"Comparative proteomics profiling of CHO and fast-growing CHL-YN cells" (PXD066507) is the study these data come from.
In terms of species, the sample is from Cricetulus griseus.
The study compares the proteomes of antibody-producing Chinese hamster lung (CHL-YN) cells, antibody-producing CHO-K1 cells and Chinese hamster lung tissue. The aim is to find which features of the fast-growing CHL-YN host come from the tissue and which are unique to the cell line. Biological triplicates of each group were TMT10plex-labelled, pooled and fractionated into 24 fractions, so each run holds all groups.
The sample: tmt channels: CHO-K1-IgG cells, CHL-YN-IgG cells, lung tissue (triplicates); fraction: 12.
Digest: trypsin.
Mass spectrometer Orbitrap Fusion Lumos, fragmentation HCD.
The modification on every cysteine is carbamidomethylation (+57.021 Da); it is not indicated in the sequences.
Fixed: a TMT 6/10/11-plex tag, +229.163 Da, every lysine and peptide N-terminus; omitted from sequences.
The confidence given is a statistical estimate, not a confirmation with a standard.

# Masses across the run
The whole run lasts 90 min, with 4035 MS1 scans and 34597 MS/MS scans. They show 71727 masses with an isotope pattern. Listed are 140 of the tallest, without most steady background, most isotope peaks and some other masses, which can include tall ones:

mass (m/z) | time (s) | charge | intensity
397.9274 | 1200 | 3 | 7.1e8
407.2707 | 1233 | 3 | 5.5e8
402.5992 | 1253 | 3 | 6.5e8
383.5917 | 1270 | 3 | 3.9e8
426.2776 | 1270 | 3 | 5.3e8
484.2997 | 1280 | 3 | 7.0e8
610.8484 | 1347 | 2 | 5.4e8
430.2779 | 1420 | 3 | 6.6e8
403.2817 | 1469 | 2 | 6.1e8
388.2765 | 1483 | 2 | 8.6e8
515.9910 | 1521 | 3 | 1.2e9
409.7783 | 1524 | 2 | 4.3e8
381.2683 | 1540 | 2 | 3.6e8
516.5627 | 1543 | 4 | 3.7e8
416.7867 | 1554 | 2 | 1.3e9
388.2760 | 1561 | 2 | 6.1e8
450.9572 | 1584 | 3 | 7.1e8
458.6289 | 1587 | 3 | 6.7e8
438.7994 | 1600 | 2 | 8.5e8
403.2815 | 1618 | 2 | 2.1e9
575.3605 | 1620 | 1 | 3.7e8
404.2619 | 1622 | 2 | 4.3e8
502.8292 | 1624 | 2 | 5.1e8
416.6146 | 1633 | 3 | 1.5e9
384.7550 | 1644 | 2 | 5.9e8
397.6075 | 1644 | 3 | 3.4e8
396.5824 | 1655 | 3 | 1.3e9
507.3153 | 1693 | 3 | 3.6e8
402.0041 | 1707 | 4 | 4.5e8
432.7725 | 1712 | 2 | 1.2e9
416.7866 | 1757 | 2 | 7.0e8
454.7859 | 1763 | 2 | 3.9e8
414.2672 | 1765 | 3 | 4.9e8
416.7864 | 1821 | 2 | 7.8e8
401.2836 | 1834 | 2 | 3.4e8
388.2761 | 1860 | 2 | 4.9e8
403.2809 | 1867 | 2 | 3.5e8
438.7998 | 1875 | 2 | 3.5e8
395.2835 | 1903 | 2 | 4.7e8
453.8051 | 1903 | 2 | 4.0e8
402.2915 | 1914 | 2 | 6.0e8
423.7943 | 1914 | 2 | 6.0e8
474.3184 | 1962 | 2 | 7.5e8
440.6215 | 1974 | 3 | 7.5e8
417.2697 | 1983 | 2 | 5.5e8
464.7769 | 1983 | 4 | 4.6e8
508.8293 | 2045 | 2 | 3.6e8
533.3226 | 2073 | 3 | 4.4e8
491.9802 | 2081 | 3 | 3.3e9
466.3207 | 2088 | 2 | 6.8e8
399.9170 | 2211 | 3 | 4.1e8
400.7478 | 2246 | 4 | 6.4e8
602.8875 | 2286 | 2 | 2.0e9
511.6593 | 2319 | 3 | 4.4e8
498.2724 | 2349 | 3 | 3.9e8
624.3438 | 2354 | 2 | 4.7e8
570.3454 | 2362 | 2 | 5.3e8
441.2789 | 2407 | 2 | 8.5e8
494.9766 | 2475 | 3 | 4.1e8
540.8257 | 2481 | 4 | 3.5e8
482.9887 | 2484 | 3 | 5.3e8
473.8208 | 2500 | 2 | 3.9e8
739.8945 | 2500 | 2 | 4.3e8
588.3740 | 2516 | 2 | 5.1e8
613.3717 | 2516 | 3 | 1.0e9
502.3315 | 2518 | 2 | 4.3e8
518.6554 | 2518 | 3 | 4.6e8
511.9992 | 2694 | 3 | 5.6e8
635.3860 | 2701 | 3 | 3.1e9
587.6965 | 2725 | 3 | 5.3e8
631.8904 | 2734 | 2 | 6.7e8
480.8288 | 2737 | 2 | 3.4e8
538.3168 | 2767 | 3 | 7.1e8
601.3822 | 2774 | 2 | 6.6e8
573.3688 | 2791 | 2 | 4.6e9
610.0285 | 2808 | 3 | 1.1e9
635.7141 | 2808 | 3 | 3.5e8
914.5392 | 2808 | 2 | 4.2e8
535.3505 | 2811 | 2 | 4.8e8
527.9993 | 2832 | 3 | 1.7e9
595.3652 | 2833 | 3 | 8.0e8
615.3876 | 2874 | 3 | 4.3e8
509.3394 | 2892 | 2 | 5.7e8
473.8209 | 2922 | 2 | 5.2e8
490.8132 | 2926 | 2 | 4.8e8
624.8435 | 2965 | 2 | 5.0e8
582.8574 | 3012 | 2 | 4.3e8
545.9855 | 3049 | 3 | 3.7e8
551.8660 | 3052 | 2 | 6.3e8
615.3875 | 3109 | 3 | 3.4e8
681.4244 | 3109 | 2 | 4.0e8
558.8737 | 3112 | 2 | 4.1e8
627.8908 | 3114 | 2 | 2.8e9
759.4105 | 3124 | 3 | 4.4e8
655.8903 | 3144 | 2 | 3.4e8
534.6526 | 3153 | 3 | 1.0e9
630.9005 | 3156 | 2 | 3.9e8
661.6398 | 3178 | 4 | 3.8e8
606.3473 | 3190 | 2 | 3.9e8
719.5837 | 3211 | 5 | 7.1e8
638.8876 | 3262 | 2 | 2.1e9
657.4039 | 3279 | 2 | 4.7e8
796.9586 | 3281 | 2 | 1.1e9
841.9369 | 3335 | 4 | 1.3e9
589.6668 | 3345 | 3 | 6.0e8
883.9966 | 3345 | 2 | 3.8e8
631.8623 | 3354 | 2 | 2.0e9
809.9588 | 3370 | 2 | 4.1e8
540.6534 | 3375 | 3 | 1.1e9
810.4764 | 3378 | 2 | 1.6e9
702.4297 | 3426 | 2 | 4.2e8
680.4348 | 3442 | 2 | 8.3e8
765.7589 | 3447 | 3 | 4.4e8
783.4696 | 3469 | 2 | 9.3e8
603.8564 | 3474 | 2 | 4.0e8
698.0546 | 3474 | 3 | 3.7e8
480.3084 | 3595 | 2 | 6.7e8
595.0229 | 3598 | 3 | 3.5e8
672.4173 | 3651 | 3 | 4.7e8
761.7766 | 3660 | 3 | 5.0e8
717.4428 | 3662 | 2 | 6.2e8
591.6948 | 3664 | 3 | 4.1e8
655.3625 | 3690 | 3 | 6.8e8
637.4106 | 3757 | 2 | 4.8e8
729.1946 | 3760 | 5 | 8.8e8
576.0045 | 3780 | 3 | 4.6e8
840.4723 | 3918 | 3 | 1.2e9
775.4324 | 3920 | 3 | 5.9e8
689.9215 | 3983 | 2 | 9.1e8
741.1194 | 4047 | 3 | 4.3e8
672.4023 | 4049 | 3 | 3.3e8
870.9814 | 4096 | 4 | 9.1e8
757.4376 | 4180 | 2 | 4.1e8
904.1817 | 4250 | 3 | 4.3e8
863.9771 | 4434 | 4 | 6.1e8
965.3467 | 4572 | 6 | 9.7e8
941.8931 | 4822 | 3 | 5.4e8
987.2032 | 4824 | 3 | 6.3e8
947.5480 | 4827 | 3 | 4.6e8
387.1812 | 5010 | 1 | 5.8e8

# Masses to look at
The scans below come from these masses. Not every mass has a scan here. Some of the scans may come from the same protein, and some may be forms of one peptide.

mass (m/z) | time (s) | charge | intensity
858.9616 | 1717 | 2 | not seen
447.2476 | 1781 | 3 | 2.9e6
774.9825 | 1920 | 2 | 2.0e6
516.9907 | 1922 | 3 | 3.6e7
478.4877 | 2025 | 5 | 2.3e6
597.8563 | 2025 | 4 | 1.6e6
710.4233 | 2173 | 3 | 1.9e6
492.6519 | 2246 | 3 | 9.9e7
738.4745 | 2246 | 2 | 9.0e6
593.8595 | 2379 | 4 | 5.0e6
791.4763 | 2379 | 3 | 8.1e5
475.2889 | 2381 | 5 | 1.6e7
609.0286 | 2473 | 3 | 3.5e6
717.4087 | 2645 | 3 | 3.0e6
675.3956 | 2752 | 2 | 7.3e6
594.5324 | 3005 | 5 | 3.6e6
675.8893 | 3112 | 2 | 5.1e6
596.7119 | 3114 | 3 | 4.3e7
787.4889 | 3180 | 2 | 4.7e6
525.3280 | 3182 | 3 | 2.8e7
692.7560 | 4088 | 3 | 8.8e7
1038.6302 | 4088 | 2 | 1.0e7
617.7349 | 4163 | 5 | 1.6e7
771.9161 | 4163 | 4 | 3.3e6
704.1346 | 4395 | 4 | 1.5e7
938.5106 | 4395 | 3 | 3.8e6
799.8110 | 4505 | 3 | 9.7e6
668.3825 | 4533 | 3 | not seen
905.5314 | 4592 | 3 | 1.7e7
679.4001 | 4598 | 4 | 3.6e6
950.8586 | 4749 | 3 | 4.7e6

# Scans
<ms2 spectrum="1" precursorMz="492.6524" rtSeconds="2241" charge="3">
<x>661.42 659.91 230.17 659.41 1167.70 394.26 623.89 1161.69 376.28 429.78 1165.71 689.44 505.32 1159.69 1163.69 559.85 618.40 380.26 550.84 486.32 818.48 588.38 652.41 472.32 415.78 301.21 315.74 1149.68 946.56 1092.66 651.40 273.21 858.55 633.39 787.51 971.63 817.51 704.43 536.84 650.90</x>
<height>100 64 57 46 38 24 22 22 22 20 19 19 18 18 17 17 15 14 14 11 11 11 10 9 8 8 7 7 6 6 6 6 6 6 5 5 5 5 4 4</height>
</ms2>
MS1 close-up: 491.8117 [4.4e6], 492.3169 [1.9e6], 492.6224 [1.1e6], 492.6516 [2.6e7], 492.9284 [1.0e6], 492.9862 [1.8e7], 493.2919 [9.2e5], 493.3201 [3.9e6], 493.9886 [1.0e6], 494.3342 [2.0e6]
Fragment assignments: 230.17 cleaved tag, 273.21 a1, 301.21 b1, 376.28 y1, 394.26 b3^2, 429.78 b4^2, 486.32 b5^2, 505.32 y2, 550.84 b6^2, 588.38 y6^2, 618.40 y3, 689.44 y4, 787.51 b3, 818.48 y5, 858.55 b4, 971.63 b5
Best candidate: AKEALEK (prob. 99%)

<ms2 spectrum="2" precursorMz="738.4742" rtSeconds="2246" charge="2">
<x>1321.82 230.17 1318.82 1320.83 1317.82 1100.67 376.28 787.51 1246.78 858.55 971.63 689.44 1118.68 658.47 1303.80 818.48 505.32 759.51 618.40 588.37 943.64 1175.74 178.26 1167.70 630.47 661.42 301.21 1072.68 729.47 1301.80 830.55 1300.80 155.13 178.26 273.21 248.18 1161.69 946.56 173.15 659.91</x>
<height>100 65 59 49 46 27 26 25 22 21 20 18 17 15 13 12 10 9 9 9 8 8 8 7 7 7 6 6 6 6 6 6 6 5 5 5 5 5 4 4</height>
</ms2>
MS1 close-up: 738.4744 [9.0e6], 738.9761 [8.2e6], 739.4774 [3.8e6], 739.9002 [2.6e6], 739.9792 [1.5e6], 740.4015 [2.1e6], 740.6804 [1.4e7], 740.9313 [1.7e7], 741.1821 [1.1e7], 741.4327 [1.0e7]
The same neutral mass as scan 1, in a different charge state and at about the same time. Recurring here: that scan's b4, b5, y1, y2, y3, y4, y5 and y6^2.
Fragment assignments: 230.17 cleaved tag, 273.21 a1, 301.21 b1, 376.28 y1, 505.32 y2, 588.37 y6^2, 618.40 y3, 630.47 a2, 658.47 b2, 689.44 y4, 729.47 prec-H2O^2, 759.51 a3, 787.51 b3, 818.48 y5, 830.55 a4, 858.55 b4, 943.64 a5, 971.63 b5, 1072.68 a6, 1100.67 b6, 1175.74 y6
Best candidate: AKEALEK (prob. 99%)

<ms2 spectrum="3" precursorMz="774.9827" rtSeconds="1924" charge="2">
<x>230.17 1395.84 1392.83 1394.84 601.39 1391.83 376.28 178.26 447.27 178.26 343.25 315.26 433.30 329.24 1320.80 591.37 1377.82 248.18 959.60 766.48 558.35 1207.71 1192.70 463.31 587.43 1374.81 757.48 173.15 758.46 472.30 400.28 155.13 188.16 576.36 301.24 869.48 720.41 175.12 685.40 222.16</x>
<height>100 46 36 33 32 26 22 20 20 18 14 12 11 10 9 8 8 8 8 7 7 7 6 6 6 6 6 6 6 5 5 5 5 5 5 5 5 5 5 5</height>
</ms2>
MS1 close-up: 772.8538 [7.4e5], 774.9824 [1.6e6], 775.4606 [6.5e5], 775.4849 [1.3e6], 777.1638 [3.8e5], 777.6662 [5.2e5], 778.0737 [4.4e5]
Fragment assignments: 230.17 cleaved tag, 315.26 a1, 343.25 b1, 376.28 y1, 463.31 y2, 472.30 b2, 591.37 y3, 720.41 y4
Best candidate: IEKEQSK (prob. 90%)

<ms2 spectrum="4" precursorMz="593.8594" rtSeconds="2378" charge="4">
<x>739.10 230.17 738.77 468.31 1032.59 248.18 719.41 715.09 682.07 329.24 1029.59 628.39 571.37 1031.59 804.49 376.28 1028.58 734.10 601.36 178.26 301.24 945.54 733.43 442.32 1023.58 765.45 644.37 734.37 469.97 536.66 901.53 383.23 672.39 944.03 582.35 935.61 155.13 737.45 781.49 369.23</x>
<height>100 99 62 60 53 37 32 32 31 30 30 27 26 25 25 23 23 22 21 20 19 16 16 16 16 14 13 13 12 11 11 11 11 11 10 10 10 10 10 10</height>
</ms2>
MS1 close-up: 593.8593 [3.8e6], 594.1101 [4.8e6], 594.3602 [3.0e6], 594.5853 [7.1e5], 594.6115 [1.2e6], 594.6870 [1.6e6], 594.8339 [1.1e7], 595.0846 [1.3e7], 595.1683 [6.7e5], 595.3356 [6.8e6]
Fragment assignments: 230.17 cleaved tag, 301.24 a1, 329.24 b1, 376.28 y1, 383.23 b5^2, 442.32 b2, 468.31 y4^2, 469.97 y6^3, 536.66 y8^3, 571.37 b3, 582.35 y9^3, 601.36 y10^3, 628.39 b4, 644.37 y11^3, 682.07 y12^3, 719.41 b9^2, 737.45 a5, 765.45 b5, 804.49 y8^2, 901.53 y10^2, 935.61 y4
Best candidate: VLEGHAEKDAMKK (prob. 99%)

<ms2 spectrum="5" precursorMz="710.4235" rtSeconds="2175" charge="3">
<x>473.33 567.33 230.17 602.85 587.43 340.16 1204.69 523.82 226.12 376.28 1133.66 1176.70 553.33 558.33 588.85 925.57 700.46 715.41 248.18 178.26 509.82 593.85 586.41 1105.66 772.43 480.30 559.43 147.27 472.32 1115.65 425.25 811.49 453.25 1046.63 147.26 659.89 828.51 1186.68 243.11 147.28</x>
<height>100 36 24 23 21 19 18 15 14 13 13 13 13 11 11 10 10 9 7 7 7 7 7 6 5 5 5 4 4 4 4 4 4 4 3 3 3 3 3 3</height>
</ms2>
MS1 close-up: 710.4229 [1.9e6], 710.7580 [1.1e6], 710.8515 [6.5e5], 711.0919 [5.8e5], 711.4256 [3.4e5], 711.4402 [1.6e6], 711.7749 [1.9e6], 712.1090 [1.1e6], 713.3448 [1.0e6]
Fragment assignments: 226.12 PQ internal, 230.17 cleaved tag, 243.11 QN internal, 340.16 PQN internal, 376.28 y1, 453.25 PQNI internal, 473.33 y2, 480.30 b5^2, 523.82 b6^2, 558.33 b7-H2O^2, 559.43 a1, 567.33 b7^2, 586.41 y3, 587.43 b1, 593.85 b8-H2O^2, 602.85 b8^2, 700.46 y4, 715.41 b10^2, 772.43 b11^2, 811.49 y5-NH3, 828.51 y5, 925.57 y6, 1046.63 b6, 1105.66 a7, 1115.65 b7-H2O, 1133.66 b7, 1176.70 a8, 1186.68 b8-H2O, 1204.69 b8
Best candidate: KPTSSSSAPQNIPK (prob. 99%)

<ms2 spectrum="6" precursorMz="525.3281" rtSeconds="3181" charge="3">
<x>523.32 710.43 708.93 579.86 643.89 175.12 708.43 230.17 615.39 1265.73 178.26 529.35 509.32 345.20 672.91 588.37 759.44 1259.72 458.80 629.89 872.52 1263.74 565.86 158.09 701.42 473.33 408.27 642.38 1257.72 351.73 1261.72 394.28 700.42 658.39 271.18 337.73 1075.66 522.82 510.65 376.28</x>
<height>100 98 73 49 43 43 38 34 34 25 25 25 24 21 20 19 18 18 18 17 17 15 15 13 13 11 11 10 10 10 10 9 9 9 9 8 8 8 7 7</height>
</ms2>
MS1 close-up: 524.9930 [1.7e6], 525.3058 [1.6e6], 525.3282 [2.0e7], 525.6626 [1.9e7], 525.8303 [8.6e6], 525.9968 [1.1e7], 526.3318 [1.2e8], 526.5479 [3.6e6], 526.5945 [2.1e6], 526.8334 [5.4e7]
Fragment assignments: 158.09 y1-NH3, 175.12 y1, 230.17 cleaved tag, 271.18 y2-NH3, 345.20 b1, 351.73 b2^2, 408.27 b3^2, 458.80 b4^2, 523.32 b5^2, 529.35 y4, 579.86 b6^2, 615.39 y8^2, 643.89 b7^2, 658.39 y5, 759.44 y6, 872.52 y7
Best candidate: DKLTELQLR (prob. 99%)

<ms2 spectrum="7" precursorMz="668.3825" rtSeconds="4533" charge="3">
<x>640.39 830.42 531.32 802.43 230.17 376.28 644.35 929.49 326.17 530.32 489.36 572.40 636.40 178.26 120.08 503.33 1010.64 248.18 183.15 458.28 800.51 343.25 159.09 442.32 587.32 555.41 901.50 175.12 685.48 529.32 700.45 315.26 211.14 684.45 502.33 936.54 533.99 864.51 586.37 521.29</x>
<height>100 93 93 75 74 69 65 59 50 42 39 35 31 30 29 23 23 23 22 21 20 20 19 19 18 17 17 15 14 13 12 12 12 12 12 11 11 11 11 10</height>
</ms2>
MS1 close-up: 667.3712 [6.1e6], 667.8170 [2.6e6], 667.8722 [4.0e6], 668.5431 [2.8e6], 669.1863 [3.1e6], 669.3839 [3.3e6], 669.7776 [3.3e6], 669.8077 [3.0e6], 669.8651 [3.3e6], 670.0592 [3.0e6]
Fragment assignments: 159.09 immonium W, 230.17 cleaved tag, 315.26 a1, 326.17 PLD internal, 343.25 b1, 376.28 y1, 458.28 b2, 489.36 y2, 572.40 y3-CH4SO, 587.32 b3, 636.40 y3, 644.35 b4, 685.48 y4-CH4SO, 800.51 y5-CH4SO, 802.43 a5, 830.42 b5, 864.51 y5, 901.50 a6, 929.49 b6, 1010.64 y7-CH4SO
Best candidate: LDEGWVPLDIM[+15.9949]IK (prob. 99%)

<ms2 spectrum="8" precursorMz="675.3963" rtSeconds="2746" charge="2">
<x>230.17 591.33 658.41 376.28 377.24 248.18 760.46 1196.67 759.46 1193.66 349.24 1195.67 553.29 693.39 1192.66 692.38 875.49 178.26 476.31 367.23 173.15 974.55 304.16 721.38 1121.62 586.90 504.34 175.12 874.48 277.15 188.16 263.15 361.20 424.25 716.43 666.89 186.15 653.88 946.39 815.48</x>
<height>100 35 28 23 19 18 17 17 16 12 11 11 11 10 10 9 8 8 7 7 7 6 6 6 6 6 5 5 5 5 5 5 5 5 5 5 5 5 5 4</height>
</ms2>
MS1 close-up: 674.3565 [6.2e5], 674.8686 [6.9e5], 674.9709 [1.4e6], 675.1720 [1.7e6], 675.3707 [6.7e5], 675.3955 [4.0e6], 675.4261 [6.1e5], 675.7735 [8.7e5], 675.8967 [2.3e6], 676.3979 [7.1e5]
Fragment assignments: 230.17 cleaved tag, 349.24 a1, 376.28 y1, 377.24 b1, 476.31 b2, 504.34 y2, 591.33 b3, 658.41 y4, 692.38 b4, 759.46 y5, 874.48 y6
Best candidate: FVDTPGQK (prob. 99%)

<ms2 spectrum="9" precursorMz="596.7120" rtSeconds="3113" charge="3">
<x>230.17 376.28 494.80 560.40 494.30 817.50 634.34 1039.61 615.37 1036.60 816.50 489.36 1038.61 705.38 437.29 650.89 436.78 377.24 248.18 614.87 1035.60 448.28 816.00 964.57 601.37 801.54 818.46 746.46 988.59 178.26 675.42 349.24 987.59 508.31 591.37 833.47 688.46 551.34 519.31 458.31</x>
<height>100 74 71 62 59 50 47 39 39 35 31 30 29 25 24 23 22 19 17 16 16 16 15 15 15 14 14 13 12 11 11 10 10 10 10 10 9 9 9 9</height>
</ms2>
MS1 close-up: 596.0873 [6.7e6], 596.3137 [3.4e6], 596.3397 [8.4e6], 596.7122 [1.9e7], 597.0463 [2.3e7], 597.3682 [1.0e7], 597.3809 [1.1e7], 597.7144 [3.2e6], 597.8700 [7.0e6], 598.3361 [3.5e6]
Fragment assignments: 230.17 cleaved tag, 376.28 y1, 436.78 b4^2, 437.29 b4^2 isotope, 489.36 y2, 494.30 b5^2, 494.80 b5^2 isotope, 560.40 y3, 614.87 b7^2, 688.46 y4, 801.54 y5, 987.59 b5, 988.59 b5 isotope
Best candidate: LKGDDLQAIK (prob. 99%)
Another precursor seems to contribute: FAADAIK, charge 2, m/z 597.37; its peaks: 448.28 b2, 519.31 b3, 634.34 b4, 675.42 y4, 705.38 b5, 746.46 y5, 817.50 y6, 818.46 b6

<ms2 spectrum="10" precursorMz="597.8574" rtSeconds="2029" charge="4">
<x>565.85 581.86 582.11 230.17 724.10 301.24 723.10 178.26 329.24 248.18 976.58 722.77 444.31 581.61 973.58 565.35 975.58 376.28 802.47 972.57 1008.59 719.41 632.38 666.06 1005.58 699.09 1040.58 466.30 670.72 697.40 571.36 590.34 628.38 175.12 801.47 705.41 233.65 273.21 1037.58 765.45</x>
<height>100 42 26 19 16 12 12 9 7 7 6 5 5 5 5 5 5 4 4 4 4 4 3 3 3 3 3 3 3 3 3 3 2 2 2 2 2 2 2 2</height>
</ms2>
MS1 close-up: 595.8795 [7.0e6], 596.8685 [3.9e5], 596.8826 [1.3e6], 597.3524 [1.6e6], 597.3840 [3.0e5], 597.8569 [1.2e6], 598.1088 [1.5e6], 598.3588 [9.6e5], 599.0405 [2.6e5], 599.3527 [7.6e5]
Compared with scan 4, this peptide measures about 15.99 Da heavier. The peaks in common include that scan's b1, b3, b4, b5, b9^2 and y1.
Fragment assignments: 230.17 cleaved tag, 301.24 a1, 329.24 b1, 376.28 y1, 571.36 b3, 581.86 prec-CH4SO^4, 582.11 prec-CH4SO^4 isotope, 628.38 b4, 719.41 b9^2, 765.45 b5
Best candidate: VLEGHAEKDAM[+15.9949]KK (prob. 90%)

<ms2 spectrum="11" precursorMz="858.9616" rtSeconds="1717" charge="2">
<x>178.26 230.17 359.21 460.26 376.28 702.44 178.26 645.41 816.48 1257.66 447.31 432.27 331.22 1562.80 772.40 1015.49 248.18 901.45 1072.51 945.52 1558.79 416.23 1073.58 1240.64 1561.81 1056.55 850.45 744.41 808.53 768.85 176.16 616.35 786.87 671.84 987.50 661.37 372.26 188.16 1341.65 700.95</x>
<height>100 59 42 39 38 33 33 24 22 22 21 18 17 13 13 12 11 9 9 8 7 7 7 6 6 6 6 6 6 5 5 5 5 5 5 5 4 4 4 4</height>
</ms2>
Fragment assignments: 230.17 cleaved tag, 331.22 a1, 359.21 b1, 376.28 y1, 432.27 a2, 447.31 y2, 460.26 b2, 645.41 y4, 702.44 y5, 744.41 a5, 772.40 b5, 816.48 y6, 850.45 prec-NH3^2, 901.45 b6, 945.52 y7, 987.50 a7, 1015.49 b7, 1056.55 y8-NH3, 1072.51 b8, 1073.58 y8, 1240.64 y10-NH3, 1257.66 y10, 1341.65 b11
Best candidate: ETPSQENGPTAK (prob. 99%)

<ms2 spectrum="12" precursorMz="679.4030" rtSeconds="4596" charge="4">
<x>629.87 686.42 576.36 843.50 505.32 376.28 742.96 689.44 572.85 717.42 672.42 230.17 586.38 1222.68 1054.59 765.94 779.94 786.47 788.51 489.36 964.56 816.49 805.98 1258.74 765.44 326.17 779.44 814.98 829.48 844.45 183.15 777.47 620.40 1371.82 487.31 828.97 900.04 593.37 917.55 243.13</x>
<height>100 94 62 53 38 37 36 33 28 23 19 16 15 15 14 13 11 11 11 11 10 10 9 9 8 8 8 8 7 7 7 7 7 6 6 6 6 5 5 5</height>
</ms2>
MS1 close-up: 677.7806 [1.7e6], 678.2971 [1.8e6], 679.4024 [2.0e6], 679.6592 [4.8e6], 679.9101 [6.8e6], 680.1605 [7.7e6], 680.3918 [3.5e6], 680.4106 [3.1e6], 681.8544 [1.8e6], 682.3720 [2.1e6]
Fragment assignments: 230.17 cleaved tag, 376.28 y1, 489.36 y2, 593.37 b6^2, 620.40 y3, 765.44 y11^2, 765.94 y11^2 isotope, 779.44 b9^2, 779.94 b9^2 isotope, 828.97 b10^2, 829.48 b10^2 isotope
Best candidate: EQIKLDEGWVPLDIMIK (prob. 90%)
Another precursor seems to contribute: KLELSDNIISGGLEVLAEK, charge 4, m/z 679.66; its peaks: 505.32 y2, 576.36 y3, 689.44 y4, 788.51 y5, 917.55 y6, 1258.74 b7, 1371.82 b8

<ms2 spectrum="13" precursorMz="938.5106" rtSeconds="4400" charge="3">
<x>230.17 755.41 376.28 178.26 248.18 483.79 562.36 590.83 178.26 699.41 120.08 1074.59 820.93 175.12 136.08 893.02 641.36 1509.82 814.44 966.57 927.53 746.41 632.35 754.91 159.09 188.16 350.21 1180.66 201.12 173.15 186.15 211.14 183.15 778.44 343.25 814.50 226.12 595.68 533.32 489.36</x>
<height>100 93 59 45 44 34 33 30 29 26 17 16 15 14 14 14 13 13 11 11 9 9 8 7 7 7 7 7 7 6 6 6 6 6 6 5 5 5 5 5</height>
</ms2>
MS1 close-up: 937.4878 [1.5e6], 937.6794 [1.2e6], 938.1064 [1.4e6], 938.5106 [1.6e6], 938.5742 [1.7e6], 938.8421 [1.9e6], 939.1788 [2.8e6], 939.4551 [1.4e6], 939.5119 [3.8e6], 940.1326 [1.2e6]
Fragment assignments: 120.08 immonium F, 136.08 immonium Y, 159.09 immonium W, 230.17 cleaved tag, 350.21 y3^2, 376.28 y1, 483.79 b4^2, 533.32 b5^2, 562.36 y2, 590.83 b6^2, 632.35 b7-H2O^2, 641.36 b7^2, 699.41 y3, 746.41 b9-H2O^2, 755.41 b9^2, 814.44 y4, 820.93 b10^2, 927.53 y5, 966.57 b4, 1074.59 y6, 1180.66 b6, 1509.82 b9
Best candidate: TKYDVDTLDMVFLDHWK (prob. 99%)

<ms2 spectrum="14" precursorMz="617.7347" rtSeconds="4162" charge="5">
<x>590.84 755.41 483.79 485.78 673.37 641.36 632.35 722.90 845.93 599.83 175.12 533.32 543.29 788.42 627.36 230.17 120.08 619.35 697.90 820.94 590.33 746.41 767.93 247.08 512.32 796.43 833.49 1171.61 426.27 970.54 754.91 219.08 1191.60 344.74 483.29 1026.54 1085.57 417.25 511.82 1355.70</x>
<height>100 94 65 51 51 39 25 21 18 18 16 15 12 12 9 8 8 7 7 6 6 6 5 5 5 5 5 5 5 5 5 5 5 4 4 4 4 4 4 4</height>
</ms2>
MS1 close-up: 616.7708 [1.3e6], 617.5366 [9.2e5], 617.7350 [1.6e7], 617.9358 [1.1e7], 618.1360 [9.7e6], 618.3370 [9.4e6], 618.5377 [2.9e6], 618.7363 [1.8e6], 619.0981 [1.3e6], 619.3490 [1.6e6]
Against scan 13, this peptide measures about 271.13 Da heavier. Recurring here: scan 13's b4^2, b5^2, b6^2, b7^2, b9^2 and b10^2. Shifted by that mass, divided by the ion's charge: scan 13's y2 to 833.49 (y4 here), y3 to 970.54 (y5 here), y3^2 to 485.78 (y5^2 here), y4 to 1085.57 (y6 here).
Fragment assignments: 120.08 immonium F, 175.12 y1, 219.08 DM-CO internal, 230.17 cleaved tag, 247.08 DM internal, 344.74 b2^2, 417.25 y4^2, 426.27 b3^2, 483.79 b4^2, 485.78 y5^2, 533.32 b5^2, 543.29 y6^2, 590.84 b6^2, 599.83 y7^2, 632.35 b7-H2O^2, 641.36 b7^2, 673.37 y8^2, 697.90 b8^2, 722.90 y9^2, 746.41 b9-H2O^2, 755.41 b9^2, 788.42 y10^2, 796.43 DHWK internal, 820.94 b10^2, 833.49 y4, 845.93 y11^2, 970.54 y5, 1085.57 y6
Best candidate: TKYDVDTLDMVFLDHWKDR (prob. 99%)

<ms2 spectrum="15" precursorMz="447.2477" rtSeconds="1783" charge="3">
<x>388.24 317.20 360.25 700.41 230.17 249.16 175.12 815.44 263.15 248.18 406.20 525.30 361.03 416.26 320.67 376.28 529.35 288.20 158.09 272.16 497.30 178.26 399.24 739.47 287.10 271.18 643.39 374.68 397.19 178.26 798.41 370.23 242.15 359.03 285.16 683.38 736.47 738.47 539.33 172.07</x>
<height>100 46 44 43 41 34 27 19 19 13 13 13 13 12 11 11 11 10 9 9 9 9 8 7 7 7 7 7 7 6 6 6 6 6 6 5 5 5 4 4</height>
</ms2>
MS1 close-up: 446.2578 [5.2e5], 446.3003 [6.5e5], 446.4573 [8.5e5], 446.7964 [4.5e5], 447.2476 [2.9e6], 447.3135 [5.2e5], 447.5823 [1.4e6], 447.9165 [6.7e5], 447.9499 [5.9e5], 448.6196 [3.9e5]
Fragment assignments: 158.09 y1-NH3, 172.07 GN internal, 175.12 y1, 230.17 cleaved tag, 242.15 LQ internal, 263.15 b3^2, 271.18 y2-NH3, 285.16 GNL internal, 287.10 N[+0.9840]GN internal, 288.20 y2, 317.20 b1, 320.67 b4^2, 360.25 a2, 370.23 b2-H2O, 388.24 b2, 397.19 b6-H2O^2, 399.24 y3-NH3, 406.20 b6^2, 416.26 y3, 497.30 a3, 525.30 b3, 529.35 y4, 643.39 y5, 683.38 y6-NH3, 700.41 y6, 798.41 y7-NH3, 815.44 y7
Best candidate: SAHN[+0.9840]GNLQLR (prob. 99%)

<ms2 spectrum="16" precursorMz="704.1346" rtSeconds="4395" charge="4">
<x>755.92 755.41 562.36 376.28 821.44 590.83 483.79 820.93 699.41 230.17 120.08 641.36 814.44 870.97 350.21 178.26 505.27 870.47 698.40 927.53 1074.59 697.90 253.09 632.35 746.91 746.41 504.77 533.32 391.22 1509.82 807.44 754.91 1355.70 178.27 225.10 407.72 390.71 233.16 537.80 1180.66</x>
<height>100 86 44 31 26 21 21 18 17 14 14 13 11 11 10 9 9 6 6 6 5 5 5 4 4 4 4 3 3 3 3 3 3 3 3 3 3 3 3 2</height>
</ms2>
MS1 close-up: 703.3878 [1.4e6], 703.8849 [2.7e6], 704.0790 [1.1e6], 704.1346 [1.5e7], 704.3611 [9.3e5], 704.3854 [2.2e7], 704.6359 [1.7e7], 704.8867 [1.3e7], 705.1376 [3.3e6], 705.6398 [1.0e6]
The same neutral mass as scan 13, in a different charge state and at about the same time. Recurring here: that scan's b10^2, y1, y2, y3, y3^2, y4, y5 and y6.
Fragment assignments: 120.08 immonium F, 225.10 DH-CO internal, 230.17 cleaved tag, 253.09 DH internal, 350.21 y3^2, 376.28 y1, 407.72 y4^2, 483.79 b4^2, 533.32 b5^2, 537.80 y6^2, 562.36 y2, 590.83 b6^2, 632.35 b7-H2O^2, 641.36 b7^2, 697.90 b8^2, 698.40 b8^2 isotope, 699.41 y3, 746.41 b9-H2O^2, 746.91 b9-H2O^2 isotope, 755.41 b9^2, 755.92 b9^2 isotope, 814.44 y4, 820.93 b10^2, 821.44 b10^2 isotope, 870.47 b11^2, 870.97 b11^2 isotope, 927.53 y5, 1074.59 y6, 1180.66 b6, 1509.82 b9
Best candidate: TKYDVDTLDMVFLDHWK (prob. 99%)

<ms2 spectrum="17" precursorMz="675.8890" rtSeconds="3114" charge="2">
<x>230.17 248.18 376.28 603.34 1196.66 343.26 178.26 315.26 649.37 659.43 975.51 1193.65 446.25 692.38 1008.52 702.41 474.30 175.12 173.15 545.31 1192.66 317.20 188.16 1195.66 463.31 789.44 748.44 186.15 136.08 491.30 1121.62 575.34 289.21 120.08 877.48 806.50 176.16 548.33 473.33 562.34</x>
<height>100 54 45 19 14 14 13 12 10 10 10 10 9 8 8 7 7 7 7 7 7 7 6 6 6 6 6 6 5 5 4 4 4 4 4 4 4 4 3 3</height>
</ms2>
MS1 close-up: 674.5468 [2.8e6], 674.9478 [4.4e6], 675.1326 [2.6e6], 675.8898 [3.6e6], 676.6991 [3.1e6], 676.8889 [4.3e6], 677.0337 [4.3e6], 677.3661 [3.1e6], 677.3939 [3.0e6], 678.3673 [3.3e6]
Fragment assignments: 230.17 cleaved tag, 315.26 a1, 343.26 b1, 376.28 y1, 474.30 b2, 491.30 y2, 545.31 y3-NH3, 562.34 y3, 575.34 a3, 603.34 b3, 649.37 y4, 702.41 b4, 748.44 y5, 789.44 b5, 877.48 y6, 975.51 b7, 1008.52 y7
Best candidate: LMEVSADK (prob. 99%)

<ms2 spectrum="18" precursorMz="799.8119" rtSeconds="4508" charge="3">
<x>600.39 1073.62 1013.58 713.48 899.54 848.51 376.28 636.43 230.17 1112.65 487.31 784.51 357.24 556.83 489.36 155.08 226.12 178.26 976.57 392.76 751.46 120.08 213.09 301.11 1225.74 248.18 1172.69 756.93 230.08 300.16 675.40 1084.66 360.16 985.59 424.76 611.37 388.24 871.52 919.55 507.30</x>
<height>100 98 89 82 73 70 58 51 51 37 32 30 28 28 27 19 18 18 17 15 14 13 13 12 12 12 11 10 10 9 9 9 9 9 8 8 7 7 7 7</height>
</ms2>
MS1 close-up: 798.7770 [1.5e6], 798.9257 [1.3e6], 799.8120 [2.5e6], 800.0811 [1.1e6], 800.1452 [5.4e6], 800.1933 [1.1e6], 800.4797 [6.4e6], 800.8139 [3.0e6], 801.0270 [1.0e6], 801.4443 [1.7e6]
Fragment assignments: 120.08 immonium F, 155.08 PG internal, 213.09 PD internal, 226.12 PGA internal, 230.08 DN internal, 230.17 cleaved tag, 300.16 LAD internal, 301.11 ADN internal, 360.16 PDF internal, 376.28 y1, 388.24 b2, 424.76 y5^2, 487.31 b3, 489.36 y2, 600.39 b4, 636.43 y3, 713.48 b5, 751.46 y4, 784.51 b6, 848.51 y5, 899.54 b7, 919.55 y6, 976.57 y7, 985.59 a8, 1013.58 b8, 1073.62 y8, 1084.66 a9, 1112.65 b9, 1172.69 y9, 1225.74 b10
Best candidate: GTVLLADNVIVPGAPDFLK (prob. 99%)

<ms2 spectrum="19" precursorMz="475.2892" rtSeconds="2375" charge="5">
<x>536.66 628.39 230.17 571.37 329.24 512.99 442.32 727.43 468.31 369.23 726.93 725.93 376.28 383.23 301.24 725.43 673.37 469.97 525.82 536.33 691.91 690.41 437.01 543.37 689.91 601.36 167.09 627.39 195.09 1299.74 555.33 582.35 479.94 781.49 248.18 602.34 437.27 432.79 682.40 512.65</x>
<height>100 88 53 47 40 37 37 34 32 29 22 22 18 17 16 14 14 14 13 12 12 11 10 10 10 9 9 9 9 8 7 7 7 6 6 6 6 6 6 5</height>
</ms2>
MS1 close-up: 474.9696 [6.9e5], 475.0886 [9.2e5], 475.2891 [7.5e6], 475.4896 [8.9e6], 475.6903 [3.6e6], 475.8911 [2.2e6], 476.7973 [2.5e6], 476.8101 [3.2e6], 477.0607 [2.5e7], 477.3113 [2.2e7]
The same neutral mass as scan 4, in a different charge state and at about the same time. Recurring here: that scan's b4, b5^2, y1, y4^2, y6^3, y8^3, y9^3 and y10^3.
Fragment assignments: 167.09 GH-CO internal, 195.09 GH internal, 230.17 cleaved tag, 301.24 a1, 329.24 b1, 376.28 y1, 383.23 b5^2, 432.79 y3^2, 442.32 b2, 468.31 y4^2, 469.97 y6^3, 479.94 b9^3, 512.99 y7^3, 525.82 y5^2, 536.66 y8^3, 543.37 a3, 571.37 b3, 582.35 y9^3, 601.36 y10^3, 602.34 EKD internal, 628.39 b4, 673.37 AEKD internal
Best candidate: VLEGHAEKDAMKK (prob. 99%)

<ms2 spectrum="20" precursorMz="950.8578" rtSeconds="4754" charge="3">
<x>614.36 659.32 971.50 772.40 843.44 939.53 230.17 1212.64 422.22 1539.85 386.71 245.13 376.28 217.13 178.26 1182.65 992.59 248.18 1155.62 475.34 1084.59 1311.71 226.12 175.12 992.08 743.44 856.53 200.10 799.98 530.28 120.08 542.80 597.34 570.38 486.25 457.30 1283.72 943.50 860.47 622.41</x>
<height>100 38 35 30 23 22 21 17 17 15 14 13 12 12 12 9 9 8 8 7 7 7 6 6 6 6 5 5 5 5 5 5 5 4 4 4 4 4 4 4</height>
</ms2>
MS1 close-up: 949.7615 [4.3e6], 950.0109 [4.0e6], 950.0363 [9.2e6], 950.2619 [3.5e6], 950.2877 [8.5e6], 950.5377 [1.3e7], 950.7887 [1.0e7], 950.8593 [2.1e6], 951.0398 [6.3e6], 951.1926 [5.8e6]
Fragment assignments: 120.08 immonium F, 175.12 y1, 200.10 AQ internal, 217.13 PF-CO internal, 226.12 PQ internal, 230.17 cleaved tag, 245.13 PF internal, 530.28 b4, 597.34 y5-NH3, 614.36 y5, 659.32 b5, 772.40 b6, 843.44 b7, 939.53 y8, 943.50 a8, 971.50 b8, 1084.59 b9, 1155.62 b10, 1182.65 y11, 1212.64 b11, 1283.72 a12, 1311.71 b12, 1539.85 y14
Best candidate: GGGEELAQLAGVPFLGSVPLDPQLTR (prob. 99%)

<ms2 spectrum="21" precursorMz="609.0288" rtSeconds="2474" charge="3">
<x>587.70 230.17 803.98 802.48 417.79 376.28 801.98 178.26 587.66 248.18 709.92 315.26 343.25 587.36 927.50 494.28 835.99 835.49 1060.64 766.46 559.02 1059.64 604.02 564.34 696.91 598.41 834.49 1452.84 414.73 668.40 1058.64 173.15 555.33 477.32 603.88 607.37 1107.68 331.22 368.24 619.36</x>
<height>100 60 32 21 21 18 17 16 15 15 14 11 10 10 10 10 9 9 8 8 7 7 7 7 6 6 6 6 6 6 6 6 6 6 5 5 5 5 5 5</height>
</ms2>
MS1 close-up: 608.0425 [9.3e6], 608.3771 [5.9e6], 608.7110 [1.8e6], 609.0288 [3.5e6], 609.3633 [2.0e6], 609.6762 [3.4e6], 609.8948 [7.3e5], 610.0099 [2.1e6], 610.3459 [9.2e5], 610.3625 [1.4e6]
Fragment assignments: 230.17 cleaved tag, 315.26 a1, 343.25 b1, 376.28 y1, 417.79 y3^2, 477.32 y2, 555.33 b3-CH4SO, 587.70 prec-CH4SO^3, 603.88 y7^2, 668.40 y8^2, 927.50 b7-CH4SO, 1107.68 y6
Best candidate: LM[+15.9949]EVSADKTK (prob. 99%)

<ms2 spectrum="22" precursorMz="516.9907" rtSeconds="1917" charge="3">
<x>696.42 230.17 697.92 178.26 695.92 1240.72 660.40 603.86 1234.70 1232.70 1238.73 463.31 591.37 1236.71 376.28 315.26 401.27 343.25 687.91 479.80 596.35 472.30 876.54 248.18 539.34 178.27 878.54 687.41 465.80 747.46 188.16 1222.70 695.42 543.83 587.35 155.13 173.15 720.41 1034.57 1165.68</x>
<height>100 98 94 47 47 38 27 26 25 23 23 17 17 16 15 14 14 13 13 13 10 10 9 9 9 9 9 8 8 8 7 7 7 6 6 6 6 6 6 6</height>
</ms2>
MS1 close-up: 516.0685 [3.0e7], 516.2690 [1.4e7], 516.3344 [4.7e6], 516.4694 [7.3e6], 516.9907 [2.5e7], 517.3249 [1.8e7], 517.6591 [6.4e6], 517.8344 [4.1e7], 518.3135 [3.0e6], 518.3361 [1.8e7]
Same neutral mass as scan 3, in a different charge state and at about the same time. The peaks in common include scan 3's b1, b2, y1, y2, y3 and y4.
Fragment assignments: 230.17 cleaved tag, 315.26 a1, 343.25 b1, 376.28 y1, 463.31 y2, 472.30 b2, 479.80 b4^2, 539.34 y5^2, 543.83 b5^2, 587.35 b6^2, 591.37 y3, 603.86 y6^2, 720.41 y4
Best candidate: IEKEQSK (prob. 99%)

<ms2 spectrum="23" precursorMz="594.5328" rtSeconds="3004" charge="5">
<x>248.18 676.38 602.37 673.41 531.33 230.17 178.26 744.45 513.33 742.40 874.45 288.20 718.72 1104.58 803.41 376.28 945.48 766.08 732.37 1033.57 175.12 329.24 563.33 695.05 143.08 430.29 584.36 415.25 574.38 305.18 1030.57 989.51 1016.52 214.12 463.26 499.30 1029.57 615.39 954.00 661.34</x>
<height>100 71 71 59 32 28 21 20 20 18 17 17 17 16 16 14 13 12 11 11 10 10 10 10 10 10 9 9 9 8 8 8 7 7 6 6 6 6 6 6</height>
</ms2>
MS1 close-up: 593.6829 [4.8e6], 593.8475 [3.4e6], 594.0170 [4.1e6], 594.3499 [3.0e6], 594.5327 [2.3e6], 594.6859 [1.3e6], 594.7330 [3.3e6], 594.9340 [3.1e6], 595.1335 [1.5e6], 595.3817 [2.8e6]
Fragment assignments: 230.17 cleaved tag, 376.28 y1, 584.36 y3-H2O, 602.37 y3, 673.41 y4, 744.45 y5
Best candidate: AAVAGEDGRMIAGQVLDINLAAEPK with an M+1 precursor (prob. 60%); anything else (prob. 40%)

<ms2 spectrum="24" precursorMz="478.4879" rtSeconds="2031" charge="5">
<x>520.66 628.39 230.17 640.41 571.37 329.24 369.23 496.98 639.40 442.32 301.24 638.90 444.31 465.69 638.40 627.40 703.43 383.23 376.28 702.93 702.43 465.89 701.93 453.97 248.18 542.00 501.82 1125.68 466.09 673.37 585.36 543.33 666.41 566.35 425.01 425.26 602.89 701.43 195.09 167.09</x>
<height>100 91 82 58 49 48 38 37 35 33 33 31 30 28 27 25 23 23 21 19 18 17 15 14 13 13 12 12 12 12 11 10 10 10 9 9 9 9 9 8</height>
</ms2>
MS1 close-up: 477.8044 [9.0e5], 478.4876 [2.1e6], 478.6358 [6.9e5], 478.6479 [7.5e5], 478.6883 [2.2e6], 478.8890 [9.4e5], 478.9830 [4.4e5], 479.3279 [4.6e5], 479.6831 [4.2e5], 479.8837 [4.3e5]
The same neutral mass as scan 10, in a different charge state and at about the same time. The peaks in common include that scan's b1, b3, b4 and y1.
Fragment assignments: 230.17 cleaved tag, 301.24 a1, 329.24 b1, 376.28 y1, 383.23 b5^2, 442.32 b2, 465.69 prec-CH4SO^5, 465.89 prec-CH4SO^5 isotope, 466.09 prec-CH4SO^5 2nd isotope, 542.00 y8^3, 571.37 b3, 628.39 b4, 673.37 AEKD internal
Best candidate: VLEGHAEKDAM[+15.9949]KK (prob. 99%)

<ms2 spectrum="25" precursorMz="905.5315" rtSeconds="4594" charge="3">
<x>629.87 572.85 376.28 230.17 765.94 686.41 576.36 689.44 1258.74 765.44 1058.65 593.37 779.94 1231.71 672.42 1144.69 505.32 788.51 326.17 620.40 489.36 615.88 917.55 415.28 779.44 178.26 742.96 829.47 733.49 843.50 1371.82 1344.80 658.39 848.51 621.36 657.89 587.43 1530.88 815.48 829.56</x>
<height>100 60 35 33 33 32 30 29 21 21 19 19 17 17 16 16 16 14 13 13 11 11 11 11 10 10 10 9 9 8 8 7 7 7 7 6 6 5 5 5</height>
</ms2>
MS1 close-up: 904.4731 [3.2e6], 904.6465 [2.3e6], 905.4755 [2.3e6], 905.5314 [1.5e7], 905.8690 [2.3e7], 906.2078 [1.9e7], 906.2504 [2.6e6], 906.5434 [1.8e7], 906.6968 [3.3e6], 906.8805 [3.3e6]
The same neutral mass as scan 12, at another charge and at about the same time. The peaks in common include scan 12's b6^2, b9^2, y1, y2, y3 and y11^2.
Fragment assignments: 230.17 cleaved tag, 326.17 PLD internal, 376.28 y1, 489.36 y2, 593.37 b6^2, 620.40 y3, 657.89 b7^2, 658.39 b7^2 isotope, 733.49 y4, 765.44 y11^2, 765.94 y11^2 isotope, 779.44 b9^2, 779.94 b9^2 isotope, 848.51 y5, 1058.65 y7
Best candidate: EQIKLDEGWVPLDIMIK (prob. 99%)
Another precursor seems to contribute: KLELSDNIISGGLEVLAEK, charge 3, m/z 905.88; its peaks: 505.32 y2, 576.36 y3, 689.44 y4, 788.51 y5, 829.56 b3, 917.55 y6, 1231.71 y10, 1258.74 b7, 1344.80 y11

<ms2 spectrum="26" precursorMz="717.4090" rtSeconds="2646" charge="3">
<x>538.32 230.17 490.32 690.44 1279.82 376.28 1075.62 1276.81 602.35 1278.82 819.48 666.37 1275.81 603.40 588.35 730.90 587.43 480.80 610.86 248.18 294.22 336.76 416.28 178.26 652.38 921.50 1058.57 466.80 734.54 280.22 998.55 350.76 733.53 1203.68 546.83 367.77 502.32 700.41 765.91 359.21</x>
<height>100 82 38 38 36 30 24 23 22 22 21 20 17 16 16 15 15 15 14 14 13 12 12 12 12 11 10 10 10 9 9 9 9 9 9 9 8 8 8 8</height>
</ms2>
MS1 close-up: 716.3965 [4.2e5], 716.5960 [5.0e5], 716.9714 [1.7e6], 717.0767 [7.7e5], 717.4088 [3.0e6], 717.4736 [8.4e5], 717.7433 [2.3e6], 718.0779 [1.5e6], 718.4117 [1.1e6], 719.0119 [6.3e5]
Fragment assignments: 230.17 cleaved tag, 294.22 b1^2, 350.76 b2^2, 376.28 y1, 416.28 b3^2, 480.80 b4^2, 490.32 y2, 538.32 b5^2, 587.43 b1, 602.35 b6^2, 603.40 y3, 666.37 b7^2, 690.44 y4, 730.90 b8^2, 765.91 b9-NH3^2, 819.48 y5, 1058.57 y7-NH3, 1075.62 b5, 1203.68 b6
Best candidate: KIMEDQQESLNK (prob. 99%)

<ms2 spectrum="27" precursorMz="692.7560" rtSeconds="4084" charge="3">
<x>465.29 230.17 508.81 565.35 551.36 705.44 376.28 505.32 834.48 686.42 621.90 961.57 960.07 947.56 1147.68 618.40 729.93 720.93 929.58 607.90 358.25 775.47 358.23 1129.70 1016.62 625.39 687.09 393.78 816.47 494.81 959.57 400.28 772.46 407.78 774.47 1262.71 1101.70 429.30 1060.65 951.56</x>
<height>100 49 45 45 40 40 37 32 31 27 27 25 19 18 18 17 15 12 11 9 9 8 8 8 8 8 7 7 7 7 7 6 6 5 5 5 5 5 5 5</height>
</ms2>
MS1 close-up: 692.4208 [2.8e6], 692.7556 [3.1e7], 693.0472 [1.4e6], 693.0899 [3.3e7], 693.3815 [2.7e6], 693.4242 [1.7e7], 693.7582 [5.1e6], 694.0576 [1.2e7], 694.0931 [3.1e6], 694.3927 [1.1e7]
Fragment assignments: 230.17 cleaved tag, 358.23 b1, 358.25 b2^2, 376.28 y1, 407.78 b3^2, 465.29 b4^2, 505.32 y2, 508.81 b5^2, 565.35 b6^2, 618.40 y3, 621.90 b7^2, 686.42 b8^2, 687.09 prec-NH3^3, 705.44 y4, 720.93 b9-H2O^2, 729.93 b9^2, 816.47 y5-H2O, 834.48 y5, 929.58 b4, 947.56 y6, 1016.62 b5, 1060.65 y7, 1101.70 a6, 1129.70 b6, 1147.68 y8, 1262.71 y9
Best candidate: QKVDSLLESLEK (prob. 99%)

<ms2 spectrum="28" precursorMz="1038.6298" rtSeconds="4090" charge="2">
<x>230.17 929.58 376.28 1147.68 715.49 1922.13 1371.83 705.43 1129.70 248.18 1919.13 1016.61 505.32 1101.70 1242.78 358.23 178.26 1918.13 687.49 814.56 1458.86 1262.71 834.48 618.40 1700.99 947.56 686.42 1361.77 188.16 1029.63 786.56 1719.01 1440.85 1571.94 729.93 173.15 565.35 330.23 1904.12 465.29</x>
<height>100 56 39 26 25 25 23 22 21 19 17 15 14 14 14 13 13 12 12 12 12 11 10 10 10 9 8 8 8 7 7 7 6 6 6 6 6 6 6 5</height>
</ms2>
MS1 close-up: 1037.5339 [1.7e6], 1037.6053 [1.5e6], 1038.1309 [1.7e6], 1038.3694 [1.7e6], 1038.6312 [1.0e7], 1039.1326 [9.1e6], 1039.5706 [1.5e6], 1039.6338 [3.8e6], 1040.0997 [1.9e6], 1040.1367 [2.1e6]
The same neutral mass as scan 27, at another charge and at about the same time. The peaks in common include that scan's y1, y2, y3, y4, y5, y6, y8 and y9.
Fragment assignments: 230.17 cleaved tag, 330.23 a1, 358.23 b1, 376.28 y1, 505.32 y2, 565.35 b6^2, 618.40 y3, 686.42 b8^2, 687.49 a2, 705.43 y4, 715.49 b2, 729.93 b9^2, 786.56 a3, 814.56 b3, 834.48 y5, 929.58 b4, 947.56 y6, 1016.61 b5, 1029.63 prec-H2O^2, 1101.70 a6, 1129.70 b6, 1147.68 y8, 1242.78 b7, 1262.71 y9, 1361.77 y10, 1371.83 b8, 1440.85 b9-H2O, 1458.86 b9, 1571.94 b10, 1700.99 b11
Best candidate: QKVDSLLESLEK (prob. 99%)

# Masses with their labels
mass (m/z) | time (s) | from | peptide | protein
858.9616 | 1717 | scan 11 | ETPSQENGPTAK | Ppm1g
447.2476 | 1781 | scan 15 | SAHN[+0.9840]GNLQLR | Ssb
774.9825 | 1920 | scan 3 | IEKEQSK | Hnrnpc
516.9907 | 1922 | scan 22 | IEKEQSK | Hnrnpc
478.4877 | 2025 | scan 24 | VLEGHAEKDAM[+15.9949]KK | Ssb
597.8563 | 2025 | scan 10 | VLEGHAEKDAM[+15.9949]KK | Ssb
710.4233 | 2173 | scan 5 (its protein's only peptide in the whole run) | KPTSSSSAPQNIPK | Edc3 (rests on one peptide)
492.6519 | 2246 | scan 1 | AKEALEK | Ssb
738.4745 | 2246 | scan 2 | AKEALEK | Ssb
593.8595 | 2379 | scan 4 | VLEGHAEKDAMKK | Ssb
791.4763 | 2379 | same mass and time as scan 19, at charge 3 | VLEGHAEKDAMKK | Ssb
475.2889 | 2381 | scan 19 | VLEGHAEKDAMKK | Ssb
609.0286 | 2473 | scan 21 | LM[+15.9949]EVSADKTK | Ssb
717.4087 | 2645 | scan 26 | KIMEDQQESLNK | Ssb
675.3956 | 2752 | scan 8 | FVDTPGQK | Ssb
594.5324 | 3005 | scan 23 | AAVAGEDGRMIAGQVLDINLAAEPK with an M+1 precursor (uncertain) | Hnrnpc, if the peptide is right
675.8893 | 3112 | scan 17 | LMEVSADK | Ssb
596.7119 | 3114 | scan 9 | LKGDDLQAIK | Hnrnpc
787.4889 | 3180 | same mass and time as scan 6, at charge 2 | DKLTELQLR | Tmed4
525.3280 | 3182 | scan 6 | DKLTELQLR | Tmed4
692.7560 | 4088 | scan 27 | QKVDSLLESLEK | Hnrnpc
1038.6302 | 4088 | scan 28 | QKVDSLLESLEK | Hnrnpc
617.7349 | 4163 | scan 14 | TKYDVDTLDMVFLDHWKDR | Comt
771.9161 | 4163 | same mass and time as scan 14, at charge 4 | TKYDVDTLDMVFLDHWKDR | Comt
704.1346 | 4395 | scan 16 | TKYDVDTLDMVFLDHWK | Comt
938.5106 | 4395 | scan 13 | TKYDVDTLDMVFLDHWK | Comt
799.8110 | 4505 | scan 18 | GTVLLADNVIVPGAPDFLK | Comt
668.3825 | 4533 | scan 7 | LDEGWVPLDIM[+15.9949]IK | Ssb
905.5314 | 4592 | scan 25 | EQIKLDEGWVPLDIMIK | Ssb
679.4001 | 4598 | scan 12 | EQIKLDEGWVPLDIMIK | Ssb
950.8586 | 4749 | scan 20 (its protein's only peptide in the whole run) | GGGEELAQLAGVPFLGSVPLDPQLTR | NUBP2 (rests on one peptide)

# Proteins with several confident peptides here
- Scans 1, 2, 4, 7, 8, 10, 12, 15, 17, 19, 21, 24, 25 and 26: 9 peptides of Lupus La protein homolog (Ssb, G3GU92). These scans cover residues 38-54, 79-88, 167-174, 278-284, 287-296 and 304-327 of its 407 residues.
- Scans 3, 9, 22, 27 and 28: 3 peptides of Heterogeneous nuclear ribonucleoprotein C (Hnrnpc, A0A061IJX8). These scans cover residues 189-198 and 206-224 of its 314 residues. Scan 23 may belong here too.
- Scans 13, 14, 16 and 18: 3 peptides of Catechol O-methyltransferase (Comt, G3HEP7). These scans cover residues 172-190 and 207-225 of its 265 residues.